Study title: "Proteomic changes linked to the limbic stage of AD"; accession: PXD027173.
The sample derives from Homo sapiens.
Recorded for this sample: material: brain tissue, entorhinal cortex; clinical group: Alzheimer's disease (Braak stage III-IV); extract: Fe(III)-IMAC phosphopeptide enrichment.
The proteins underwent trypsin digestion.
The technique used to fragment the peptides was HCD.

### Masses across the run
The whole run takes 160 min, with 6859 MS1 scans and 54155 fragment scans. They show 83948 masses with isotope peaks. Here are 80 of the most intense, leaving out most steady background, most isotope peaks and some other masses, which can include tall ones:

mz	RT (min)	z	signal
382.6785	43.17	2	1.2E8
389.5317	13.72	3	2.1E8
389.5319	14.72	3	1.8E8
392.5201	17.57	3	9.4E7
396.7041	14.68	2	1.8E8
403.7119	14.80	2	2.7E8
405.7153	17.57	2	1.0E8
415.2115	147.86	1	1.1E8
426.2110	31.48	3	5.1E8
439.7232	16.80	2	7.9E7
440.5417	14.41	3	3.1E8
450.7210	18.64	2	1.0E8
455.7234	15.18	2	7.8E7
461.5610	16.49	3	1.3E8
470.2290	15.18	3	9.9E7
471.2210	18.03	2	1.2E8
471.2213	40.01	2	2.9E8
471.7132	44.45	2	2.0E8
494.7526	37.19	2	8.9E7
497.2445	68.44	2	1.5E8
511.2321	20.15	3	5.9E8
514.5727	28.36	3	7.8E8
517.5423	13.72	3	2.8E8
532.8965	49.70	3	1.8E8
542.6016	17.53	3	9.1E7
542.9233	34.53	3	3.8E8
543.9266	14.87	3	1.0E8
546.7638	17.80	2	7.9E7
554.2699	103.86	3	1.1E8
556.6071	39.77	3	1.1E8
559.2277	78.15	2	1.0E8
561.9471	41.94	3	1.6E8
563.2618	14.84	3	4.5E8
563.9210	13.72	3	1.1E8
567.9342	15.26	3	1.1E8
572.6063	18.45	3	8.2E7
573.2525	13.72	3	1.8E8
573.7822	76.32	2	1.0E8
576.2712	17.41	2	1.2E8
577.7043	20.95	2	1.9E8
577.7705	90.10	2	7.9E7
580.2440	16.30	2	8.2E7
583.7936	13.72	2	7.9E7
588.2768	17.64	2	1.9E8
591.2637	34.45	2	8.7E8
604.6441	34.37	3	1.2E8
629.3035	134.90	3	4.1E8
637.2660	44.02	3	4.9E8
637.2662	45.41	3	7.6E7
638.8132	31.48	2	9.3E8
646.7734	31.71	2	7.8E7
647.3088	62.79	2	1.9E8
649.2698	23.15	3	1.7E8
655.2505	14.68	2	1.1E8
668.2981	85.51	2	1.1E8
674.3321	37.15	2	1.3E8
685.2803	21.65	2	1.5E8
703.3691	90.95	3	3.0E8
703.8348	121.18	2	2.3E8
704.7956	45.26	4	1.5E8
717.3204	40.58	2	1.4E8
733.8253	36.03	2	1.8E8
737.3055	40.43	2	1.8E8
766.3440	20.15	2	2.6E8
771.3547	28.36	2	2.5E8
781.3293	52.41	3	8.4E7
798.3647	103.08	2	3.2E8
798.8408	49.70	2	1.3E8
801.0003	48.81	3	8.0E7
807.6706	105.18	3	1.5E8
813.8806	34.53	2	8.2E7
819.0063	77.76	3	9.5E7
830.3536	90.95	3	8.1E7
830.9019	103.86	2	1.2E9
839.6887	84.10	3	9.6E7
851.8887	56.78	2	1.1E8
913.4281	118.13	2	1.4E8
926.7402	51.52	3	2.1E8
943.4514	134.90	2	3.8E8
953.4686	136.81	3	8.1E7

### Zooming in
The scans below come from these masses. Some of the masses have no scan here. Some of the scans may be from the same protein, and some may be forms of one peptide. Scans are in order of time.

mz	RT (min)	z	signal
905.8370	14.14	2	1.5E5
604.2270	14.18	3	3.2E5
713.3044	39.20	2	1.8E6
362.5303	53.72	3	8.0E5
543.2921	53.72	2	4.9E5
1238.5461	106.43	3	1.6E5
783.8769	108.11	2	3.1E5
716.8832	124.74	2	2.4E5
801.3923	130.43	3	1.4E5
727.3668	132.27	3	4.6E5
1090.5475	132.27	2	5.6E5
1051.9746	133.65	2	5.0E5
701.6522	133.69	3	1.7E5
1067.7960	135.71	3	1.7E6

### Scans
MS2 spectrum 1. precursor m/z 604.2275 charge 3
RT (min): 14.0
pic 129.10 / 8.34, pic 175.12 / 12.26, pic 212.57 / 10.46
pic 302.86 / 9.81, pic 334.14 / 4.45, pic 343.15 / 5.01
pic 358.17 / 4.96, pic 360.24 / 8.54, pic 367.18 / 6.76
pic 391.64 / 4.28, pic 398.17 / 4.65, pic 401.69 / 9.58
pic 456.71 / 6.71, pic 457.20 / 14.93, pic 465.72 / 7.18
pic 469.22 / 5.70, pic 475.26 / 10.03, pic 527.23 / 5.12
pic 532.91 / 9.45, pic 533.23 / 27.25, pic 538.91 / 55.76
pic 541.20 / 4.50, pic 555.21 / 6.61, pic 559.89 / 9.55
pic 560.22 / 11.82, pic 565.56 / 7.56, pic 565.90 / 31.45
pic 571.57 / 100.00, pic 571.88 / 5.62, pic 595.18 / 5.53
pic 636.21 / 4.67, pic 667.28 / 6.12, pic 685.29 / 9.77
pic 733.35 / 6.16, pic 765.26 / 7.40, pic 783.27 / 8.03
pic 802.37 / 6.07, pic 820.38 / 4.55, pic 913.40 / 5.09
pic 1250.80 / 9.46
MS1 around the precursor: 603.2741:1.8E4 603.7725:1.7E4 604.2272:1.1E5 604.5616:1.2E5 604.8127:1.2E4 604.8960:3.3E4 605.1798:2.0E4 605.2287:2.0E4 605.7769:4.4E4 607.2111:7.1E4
Ions assigned: [(175.12, "y1 +R"), (360.24, "y3 +GK"), (475.26, "y4 +D"), (733.35, "y6 +EE"), (367.18, "y6^2"), (783.27, "b7"), (358.17, "y6-18^2"), (802.37, "y7-98"), (401.69, "y7-98^2"), (465.72, "y8-98^2"), (469.22, "b5-98"), (636.21, "b6-18"), (685.29, "b7-98"), (765.26, "b7-18"), (343.15, "b7-98^2"), (595.18, "b10-18^2"), (571.57, "precursor-98^3")]
Best hit: GRGS[Phospho]ESEQS[Phospho]EEDGKR [probable, 90%] or GRGSES[Phospho]EQS[Phospho]EEDGKR [unlikely, 5%]
Protein: AP-3 complex subunit beta-2 (AP3B2, Q13367)

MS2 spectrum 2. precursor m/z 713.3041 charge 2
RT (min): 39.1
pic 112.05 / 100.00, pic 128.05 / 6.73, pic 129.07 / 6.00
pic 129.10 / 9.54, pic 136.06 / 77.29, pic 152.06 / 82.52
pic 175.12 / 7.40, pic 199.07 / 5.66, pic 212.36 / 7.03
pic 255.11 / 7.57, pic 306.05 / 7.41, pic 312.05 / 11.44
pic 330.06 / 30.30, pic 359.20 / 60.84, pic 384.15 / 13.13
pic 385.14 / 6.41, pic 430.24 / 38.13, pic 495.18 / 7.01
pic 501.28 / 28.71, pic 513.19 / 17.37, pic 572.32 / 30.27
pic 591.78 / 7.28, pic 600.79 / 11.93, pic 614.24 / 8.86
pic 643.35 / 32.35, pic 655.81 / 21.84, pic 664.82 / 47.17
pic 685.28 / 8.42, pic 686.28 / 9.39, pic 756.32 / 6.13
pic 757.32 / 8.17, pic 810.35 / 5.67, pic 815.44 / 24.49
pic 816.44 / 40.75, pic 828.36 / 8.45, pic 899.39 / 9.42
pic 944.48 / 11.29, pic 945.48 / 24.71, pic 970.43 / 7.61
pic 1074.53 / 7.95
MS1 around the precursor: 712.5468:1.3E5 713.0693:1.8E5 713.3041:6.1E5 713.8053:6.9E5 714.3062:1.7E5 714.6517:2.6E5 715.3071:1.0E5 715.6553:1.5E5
Ions assigned: [(175.12, "y1 +R"), (359.20, "y3 +PS"), (430.24, "y4 +A"), (501.28, "y5 +A"), (572.32, "y6 +A"), (643.35, "y7 +A"), (815.44, "y9 +TA"), (944.48, "y10 +E"), (129.07, "b2 +GA"), (255.11, "b4-98"), (384.15, "b5-98"), (513.19, "b6-98"), (614.24, "b7-98"), (685.28, "b8-98"), (756.32, "b9-98")]
Best hit: GAGS[Phospho]EETAAAAAPSR [confident, 99%]
Protein: AP-3 complex subunit beta-2 (AP3B2, Q13367)

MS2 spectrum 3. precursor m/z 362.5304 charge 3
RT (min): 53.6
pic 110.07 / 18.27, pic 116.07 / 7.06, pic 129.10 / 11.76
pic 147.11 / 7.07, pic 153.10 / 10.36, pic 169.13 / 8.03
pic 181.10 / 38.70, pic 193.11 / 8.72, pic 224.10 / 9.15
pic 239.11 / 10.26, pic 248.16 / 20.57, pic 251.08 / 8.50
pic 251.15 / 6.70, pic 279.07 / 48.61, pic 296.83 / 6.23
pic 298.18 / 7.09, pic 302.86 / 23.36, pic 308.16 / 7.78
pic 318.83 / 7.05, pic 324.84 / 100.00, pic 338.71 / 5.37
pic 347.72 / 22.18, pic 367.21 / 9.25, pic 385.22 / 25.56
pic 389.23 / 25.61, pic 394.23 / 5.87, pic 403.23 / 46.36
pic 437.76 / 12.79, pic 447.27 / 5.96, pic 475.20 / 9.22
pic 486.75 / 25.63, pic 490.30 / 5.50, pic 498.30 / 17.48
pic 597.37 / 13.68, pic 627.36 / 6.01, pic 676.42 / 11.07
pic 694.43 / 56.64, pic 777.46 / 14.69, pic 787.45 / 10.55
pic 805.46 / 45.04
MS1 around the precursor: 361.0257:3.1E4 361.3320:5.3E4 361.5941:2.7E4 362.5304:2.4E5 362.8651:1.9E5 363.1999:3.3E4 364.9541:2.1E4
Ions assigned: [(147.11, "y1 +K"), (248.16, "y2 +T"), (385.22, "y3 +H"), (193.11, "y3^2"), (498.30, "y4 +I"), (597.37, "y5 +V"), (694.43, "y6 +P"), (347.72, "y6^2"), (486.75, "y8^2 +PT[Phospho]"), (324.84, "y8^3"), (129.10, "y1-18"), (116.07, "y2-17^2"), (367.21, "y3-18"), (676.42, "y6-18"), (338.71, "y6-18^2"), (777.46, "y7-98"), (389.23, "y7-98^2"), (437.76, "y8-98^2"), (490.30, "b5-98"), (239.11, "int HT"), (251.08, "int PT[Phospho]-28"), (251.15, "int IH"), (279.07, "int PT[Phospho]"), (447.27, "int PVIH"), (475.20, "int PT[Phospho]PV"), (110.07, "immonium H")]
Best hit: IPT[Phospho]PVIHTK [confident, 99%]
Protein: Creatine kinase U-type, mitochondrial (CKMT1A, P12532)

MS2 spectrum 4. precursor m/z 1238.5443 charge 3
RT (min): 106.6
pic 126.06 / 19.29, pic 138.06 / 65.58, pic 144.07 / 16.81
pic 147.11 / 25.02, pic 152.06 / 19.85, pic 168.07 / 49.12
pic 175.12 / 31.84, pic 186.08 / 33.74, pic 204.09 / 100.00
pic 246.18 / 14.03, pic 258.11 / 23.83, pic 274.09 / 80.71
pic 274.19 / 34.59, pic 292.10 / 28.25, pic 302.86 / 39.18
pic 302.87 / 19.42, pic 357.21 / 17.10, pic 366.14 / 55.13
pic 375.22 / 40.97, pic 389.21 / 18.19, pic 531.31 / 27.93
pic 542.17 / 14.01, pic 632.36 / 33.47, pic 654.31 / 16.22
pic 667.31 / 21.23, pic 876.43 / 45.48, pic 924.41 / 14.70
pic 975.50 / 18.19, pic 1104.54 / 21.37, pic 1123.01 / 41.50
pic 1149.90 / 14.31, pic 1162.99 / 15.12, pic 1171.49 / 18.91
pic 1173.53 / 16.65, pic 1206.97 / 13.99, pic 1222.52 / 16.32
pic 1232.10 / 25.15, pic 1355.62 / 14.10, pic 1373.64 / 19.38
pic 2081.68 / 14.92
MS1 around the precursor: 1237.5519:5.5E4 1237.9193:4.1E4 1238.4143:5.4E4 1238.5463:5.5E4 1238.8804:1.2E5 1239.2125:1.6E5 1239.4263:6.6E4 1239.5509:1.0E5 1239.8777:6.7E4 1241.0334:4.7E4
Ions assigned: [(147.11, "y1 +K"), (246.18, "y2 +V"), (375.22, "y3 +E"), (531.31, "y5 +GV"), (632.36, "y6 +T"), (876.43, "y8 +DE"), (975.50, "y9 +V"), (1104.54, "y10 +E"), (1171.49, "y20^2"), (258.11, "b3 +GEA"), (357.21, "y3-18"), (1162.99, "y20-17^2"), (654.31, "b7-17"), (1355.62, "b13-17")]
Best hit: GEAVSNIQENTQTPTVQEES[Phospho]EEEEVDETGVEVK [likely, 75%] or GEAVSNIQENTQTPT[Phospho]VQEESEEEEVDETGVEVK [unlikely, 10%]
Protein: Nascent polypeptide-associated complex subunit alpha, muscle-specific form (NACA, E9PAV3)

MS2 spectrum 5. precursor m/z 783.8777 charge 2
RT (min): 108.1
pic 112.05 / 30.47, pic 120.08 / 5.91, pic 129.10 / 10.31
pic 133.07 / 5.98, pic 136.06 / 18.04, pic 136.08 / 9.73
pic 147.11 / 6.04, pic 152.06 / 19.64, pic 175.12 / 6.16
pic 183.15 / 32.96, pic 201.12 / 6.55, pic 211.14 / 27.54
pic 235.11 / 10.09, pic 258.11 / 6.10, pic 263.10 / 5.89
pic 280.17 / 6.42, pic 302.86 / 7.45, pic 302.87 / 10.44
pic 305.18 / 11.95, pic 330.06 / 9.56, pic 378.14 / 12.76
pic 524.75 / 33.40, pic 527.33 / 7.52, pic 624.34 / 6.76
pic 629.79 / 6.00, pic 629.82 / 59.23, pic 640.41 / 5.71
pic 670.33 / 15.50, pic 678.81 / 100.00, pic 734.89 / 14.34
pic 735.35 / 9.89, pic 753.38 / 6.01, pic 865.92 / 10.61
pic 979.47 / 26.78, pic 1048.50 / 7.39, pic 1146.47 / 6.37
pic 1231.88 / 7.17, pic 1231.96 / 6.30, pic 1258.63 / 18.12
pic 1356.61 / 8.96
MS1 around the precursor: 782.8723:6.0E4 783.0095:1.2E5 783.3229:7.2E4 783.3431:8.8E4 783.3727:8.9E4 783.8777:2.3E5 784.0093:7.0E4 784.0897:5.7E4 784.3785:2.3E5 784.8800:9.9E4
Ions assigned: [(147.11, "y1 +K"), (305.18, "y3 +SA"), (624.34, "y6 +GYV"), (753.38, "y7 +E"), (979.47, "y9 +PE"), (1146.47, "y10 +S[Phospho]"), (1356.61, "y12 +PL"), (678.81, "y12^2"), (735.35, "y13^2 +L"), (211.14, "b2 +PL"), (129.10, "y1-18"), (201.12, "y2-17"), (1048.50, "y10-98"), (524.75, "y10-98^2"), (1258.63, "y12-98"), (629.82, "y12-98^2"), (183.15, "a2"), (734.89, "precursor-98^2"), (378.14, "int PLS[Phospho]"), (136.08, "immonium Y")]
Best hit: PLPLS[Phospho]PEEGYVSAK [confident, 99%]
Protein: Multiple PDZ domain protein (MPDZ, O75970)

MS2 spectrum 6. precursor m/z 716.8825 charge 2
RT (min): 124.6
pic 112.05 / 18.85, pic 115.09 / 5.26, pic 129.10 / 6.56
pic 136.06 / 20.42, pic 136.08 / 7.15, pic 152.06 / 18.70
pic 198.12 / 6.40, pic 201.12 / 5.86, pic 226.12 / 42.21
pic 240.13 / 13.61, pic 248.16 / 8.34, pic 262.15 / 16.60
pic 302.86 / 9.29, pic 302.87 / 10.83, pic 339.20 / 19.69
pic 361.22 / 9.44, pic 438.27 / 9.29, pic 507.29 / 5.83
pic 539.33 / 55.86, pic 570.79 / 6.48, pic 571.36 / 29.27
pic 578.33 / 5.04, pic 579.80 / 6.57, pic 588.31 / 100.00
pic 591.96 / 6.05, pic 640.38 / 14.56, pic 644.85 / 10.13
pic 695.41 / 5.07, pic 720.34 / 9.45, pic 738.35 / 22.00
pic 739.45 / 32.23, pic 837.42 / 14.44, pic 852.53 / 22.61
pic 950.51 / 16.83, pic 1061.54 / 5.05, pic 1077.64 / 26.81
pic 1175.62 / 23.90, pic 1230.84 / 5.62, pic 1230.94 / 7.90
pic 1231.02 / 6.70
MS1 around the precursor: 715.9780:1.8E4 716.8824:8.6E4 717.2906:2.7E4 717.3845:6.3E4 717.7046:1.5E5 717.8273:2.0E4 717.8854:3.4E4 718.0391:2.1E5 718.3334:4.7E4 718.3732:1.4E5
Ions assigned: [(262.15, "y2 +SR"), (361.22, "y3 +V"), (571.36, "y5 +PI"), (738.35, "y6 +S[Phospho]"), (837.42, "y7 +V"), (950.51, "y8 +L"), (1175.62, "y10 +PQ"), (588.31, "y10^2"), (644.85, "y11^2 +L"), (695.41, "b7"), (640.38, "y6-98"), (720.34, "y6-18"), (739.45, "y7-98"), (852.53, "y8-98"), (1061.54, "y9-17"), (1077.64, "y10-98"), (539.33, "y10-98^2"), (579.80, "y10-17^2"), (240.13, "b3-18"), (578.33, "b6-18"), (198.12, "int PQ-28"), (201.12, "int SL"), (226.12, "int PQ"), (339.20, "int LPQ"), (438.27, "int PQLV")]
Best hit: GSLPQLVS[Phospho]PIVSR [confident, 99%]
Protein: Multiple PDZ domain protein (MPDZ, O75970)

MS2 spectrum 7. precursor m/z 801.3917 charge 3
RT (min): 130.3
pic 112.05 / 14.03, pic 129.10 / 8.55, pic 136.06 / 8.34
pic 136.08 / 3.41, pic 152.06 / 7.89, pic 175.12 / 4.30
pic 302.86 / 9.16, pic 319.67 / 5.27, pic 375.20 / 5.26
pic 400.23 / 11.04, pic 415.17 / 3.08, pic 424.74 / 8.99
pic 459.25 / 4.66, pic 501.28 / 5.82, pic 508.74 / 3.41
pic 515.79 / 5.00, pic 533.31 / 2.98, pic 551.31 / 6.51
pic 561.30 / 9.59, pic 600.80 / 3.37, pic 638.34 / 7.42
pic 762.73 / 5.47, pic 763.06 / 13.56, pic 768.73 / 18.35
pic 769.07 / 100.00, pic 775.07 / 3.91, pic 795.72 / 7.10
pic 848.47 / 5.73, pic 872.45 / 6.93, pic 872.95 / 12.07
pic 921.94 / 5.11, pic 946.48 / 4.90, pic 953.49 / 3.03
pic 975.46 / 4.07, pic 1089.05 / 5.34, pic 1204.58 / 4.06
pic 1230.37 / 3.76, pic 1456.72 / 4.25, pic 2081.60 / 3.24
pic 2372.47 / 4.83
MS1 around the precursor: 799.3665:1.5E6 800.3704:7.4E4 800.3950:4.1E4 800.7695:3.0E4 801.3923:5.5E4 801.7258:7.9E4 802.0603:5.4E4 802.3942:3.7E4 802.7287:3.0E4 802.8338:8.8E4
Ions assigned: [(175.12, "y1 +R"), (400.23, "y3 +PQ"), (501.28, "y4 +T"), (638.34, "y5 +H"), (319.67, "y5^2"), (848.47, "y7 +PI"), (424.74, "y7^2"), (561.30, "b5"), (975.46, "b9"), (459.25, "y8-98^2"), (515.79, "y9-98^2"), (551.31, "y10-98^2"), (872.45, "y16-98^2"), (1456.72, "b14-98"), (533.31, "a5"), (768.73, "precursor-98^3"), (795.72, "precursor-17^3"), (415.17, "int PMAD"), (872.95, "y16-98^2+i")]
Best hit: KGVEFPMADLDALS[Phospho]PIHTPQR [confident, 99%]
Protein: TOM1-like protein 2 (TOM1L2, Q6ZVM7)

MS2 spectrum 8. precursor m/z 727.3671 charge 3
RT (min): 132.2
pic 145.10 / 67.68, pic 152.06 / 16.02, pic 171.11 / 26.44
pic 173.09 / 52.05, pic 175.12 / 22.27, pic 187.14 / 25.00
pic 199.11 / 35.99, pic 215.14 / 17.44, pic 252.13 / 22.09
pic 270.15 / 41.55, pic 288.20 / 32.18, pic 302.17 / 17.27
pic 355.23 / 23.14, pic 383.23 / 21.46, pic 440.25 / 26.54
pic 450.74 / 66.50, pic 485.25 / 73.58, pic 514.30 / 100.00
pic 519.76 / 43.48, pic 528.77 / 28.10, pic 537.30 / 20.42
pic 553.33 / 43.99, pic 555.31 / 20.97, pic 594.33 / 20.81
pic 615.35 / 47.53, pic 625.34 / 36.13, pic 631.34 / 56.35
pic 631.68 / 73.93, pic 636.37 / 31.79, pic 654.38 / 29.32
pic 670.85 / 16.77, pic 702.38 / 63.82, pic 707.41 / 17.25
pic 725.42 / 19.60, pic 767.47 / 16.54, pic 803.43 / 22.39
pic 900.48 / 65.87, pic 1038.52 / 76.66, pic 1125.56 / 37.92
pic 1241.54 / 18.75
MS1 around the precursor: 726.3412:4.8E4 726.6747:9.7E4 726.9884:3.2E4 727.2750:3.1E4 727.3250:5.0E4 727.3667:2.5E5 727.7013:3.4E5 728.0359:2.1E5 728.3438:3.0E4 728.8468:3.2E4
Ions assigned: [(175.12, "y1 +R"), (288.20, "y2 +L"), (514.30, "y4 +PE"), (615.35, "y5 +T"), (702.38, "y6 +S"), (803.43, "y7 +T"), (900.48, "y8 +P"), (450.74, "y8^2"), (1241.54, "y11 +SSS[Phospho]"), (173.09, "b2 +TA"), (270.15, "b3 +P"), (555.31, "b6 +TAL"), (725.42, "b8 +GI"), (485.25, "y9-98^2"), (528.77, "y10-98^2"), (252.13, "b3-18"), (537.30, "b6-18"), (594.33, "b7-18"), (707.41, "b8-18"), (145.10, "a2"), (171.11, "int LG"), (187.14, "int IT-28"), (199.11, "int PT"), (215.14, "int IT"), (302.17, "int TLS"), (355.23, "int ALGI"), (383.23, "int PTAL"), (440.25, "int PTALG"), (553.33, "int PTALGI")]
Best hit: TAPTALGITLSSS[Phospho]PTSTPELR [probable, 95%]
Protein: Multiple PDZ domain protein (MPDZ, O75970)

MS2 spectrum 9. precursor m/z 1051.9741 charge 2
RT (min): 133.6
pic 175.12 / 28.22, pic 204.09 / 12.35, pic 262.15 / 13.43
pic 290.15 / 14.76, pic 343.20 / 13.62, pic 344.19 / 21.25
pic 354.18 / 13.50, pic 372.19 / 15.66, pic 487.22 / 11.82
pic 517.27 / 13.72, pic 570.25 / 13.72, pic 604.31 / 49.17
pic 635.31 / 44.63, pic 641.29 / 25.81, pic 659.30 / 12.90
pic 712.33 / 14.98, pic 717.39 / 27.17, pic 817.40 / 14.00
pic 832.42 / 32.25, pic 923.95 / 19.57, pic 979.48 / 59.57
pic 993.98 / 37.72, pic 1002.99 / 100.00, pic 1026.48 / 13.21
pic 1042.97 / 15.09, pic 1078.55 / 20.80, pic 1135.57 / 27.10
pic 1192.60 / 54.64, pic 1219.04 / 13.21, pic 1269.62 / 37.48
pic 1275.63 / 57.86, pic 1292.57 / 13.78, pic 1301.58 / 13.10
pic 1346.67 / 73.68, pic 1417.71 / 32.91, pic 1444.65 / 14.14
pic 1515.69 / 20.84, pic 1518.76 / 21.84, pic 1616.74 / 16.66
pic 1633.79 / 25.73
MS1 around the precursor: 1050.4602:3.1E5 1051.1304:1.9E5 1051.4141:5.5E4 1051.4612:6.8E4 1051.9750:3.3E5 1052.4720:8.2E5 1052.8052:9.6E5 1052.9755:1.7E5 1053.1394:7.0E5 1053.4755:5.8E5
Ions assigned: [(175.12, "y1 +R"), (290.15, "y2 +D"), (517.27, "y4 +NL"), (604.31, "y5 +S"), (717.39, "y6 +I"), (832.42, "y7 +D"), (979.48, "y8 +F"), (1078.55, "y9 +V"), (1135.57, "y10 +G"), (1192.60, "y11 +G"), (1444.65, "y13 +AT[Phospho]"), (1515.69, "y14 +A"), (1616.74, "y15 +T"), (372.19, "b5"), (487.22, "b6 +D"), (659.30, "b8 +TA"), (1275.63, "y12-98"), (1346.67, "y13-98"), (1417.71, "y14-98"), (1518.76, "y15-98"), (1633.79, "y16-98"), (817.40, "y16-98^2"), (923.95, "y19-98^2"), (354.18, "b5-18"), (570.25, "b7-18"), (641.29, "b8-18"), (712.33, "b9-18"), (1026.48, "b13-98"), (344.19, "a5"), (1002.99, "precursor-98^2"), (1042.97, "precursor-18^2")]
Best hit: GTGGVDTAAT[Phospho]GGVFDISNLDR [confident, 99%]
Protein: Creatine kinase U-type, mitochondrial (CKMT1A, P12532)

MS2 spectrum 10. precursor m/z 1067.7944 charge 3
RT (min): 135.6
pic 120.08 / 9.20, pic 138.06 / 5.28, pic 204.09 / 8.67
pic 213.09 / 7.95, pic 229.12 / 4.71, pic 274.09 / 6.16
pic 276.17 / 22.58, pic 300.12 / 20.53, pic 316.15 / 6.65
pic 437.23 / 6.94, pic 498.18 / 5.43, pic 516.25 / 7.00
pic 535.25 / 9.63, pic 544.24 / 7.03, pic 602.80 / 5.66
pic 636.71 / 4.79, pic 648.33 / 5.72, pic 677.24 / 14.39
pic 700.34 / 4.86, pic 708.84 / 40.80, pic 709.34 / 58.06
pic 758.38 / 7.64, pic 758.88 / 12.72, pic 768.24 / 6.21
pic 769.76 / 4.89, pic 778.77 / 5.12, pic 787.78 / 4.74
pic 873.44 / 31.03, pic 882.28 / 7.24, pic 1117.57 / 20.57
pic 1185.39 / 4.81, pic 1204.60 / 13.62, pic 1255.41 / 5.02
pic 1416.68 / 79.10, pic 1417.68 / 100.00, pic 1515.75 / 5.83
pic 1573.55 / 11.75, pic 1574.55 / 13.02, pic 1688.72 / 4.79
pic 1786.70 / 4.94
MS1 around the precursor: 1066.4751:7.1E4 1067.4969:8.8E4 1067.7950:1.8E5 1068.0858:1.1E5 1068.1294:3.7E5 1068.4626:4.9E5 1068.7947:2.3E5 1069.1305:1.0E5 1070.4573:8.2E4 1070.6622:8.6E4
Ions assigned: [(276.17, "y2 +TR"), (535.25, "y5 +GSD"), (648.33, "y6 +L"), (873.44, "y9 +PGA"), (437.23, "y9^2"), (1117.57, "y11 +PF"), (1204.60, "y12 +S"), (602.80, "y12^2"), (1416.68, "y14 +PD"), (708.84, "y14^2"), (1515.75, "y15 +V"), (758.38, "y15^2"), (768.24, "b6"), (882.28, "b7 +N"), (1185.39, "b10 +STD"), (1573.55, "b14"), (213.09, "int PD"), (229.12, "int DI"), (300.12, "int PDS"), (316.15, "int SDI"), (544.24, "int PDSPF"), (120.08, "immonium F"), (709.34, "y14^2+i"), (758.88, "y15^2+i"), (1417.68, "y14+i"), (1574.55, "b14+i")]
Best hit: TC[Carbamidomethyl]NS[Phospho]PQNSTDSVSDIVPDSPFPGALGSDTR [likely, 75%] or T[Phospho]C[Carbamidomethyl]NSPQNSTDSVSDIVPDSPFPGALGSDTR [unlikely, 15%]
Protein: Ubiquitin carboxyl-terminal hydrolase 10 (USP10, Q14694)

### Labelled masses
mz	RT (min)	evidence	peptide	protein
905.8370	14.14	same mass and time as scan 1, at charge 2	GRGS[Phospho]ESEQS[Phospho]EEDGKR (site uncertain)	AP3B2
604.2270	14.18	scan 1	GRGS[Phospho]ESEQS[Phospho]EEDGKR (site uncertain)	AP3B2
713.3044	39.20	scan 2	GAGS[Phospho]EETAAAAAPSR	AP3B2
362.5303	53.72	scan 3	IPT[Phospho]PVIHTK	CKMT1A
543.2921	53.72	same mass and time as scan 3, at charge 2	IPT[Phospho]PVIHTK	CKMT1A
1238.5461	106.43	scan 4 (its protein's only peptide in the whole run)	GEAVSNIQENTQTPTVQEES[Phospho]EEEEVDETGVEVK (site uncertain)	NACA (rests on one peptide)
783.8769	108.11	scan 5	PLPLS[Phospho]PEEGYVSAK	MPDZ
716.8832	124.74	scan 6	GSLPQLVS[Phospho]PIVSR	MPDZ
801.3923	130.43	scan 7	KGVEFPMADLDALS[Phospho]PIHTPQR	TOM1L2
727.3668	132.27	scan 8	TAPTALGITLSSS[Phospho]PTSTPELR	MPDZ
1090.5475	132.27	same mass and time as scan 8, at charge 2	TAPTALGITLSSS[Phospho]PTSTPELR	MPDZ
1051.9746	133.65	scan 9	GTGGVDTAAT[Phospho]GGVFDISNLDR	CKMT1A
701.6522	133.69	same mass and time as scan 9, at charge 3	GTGGVDTAAT[Phospho]GGVFDISNLDR	CKMT1A
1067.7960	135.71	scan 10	TC[Carbamidomethyl]NS[Phospho]PQNSTDSVSDIVPDSPFPGALGSDTR (site uncertain)	USP10

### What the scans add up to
- Scans 1 and 2: 2 peptides of AP-3 complex subunit beta-2 (AP3B2, Q13367). These scans cover residues 279-293 and 730-744 of its 1082 residues.
- Scans 3 and 9: 2 peptides of Creatine kinase U-type, mitochondrial (CKMT1A, P12532). These scans cover residues 354-374 and 408-416 of its 417 residues.
- Scans 5, 6 and 8: 3 peptides of Multiple PDZ domain protein (MPDZ, O75970). These scans cover residues 223-235, 342-362 and 786-799 of its 2070 residues.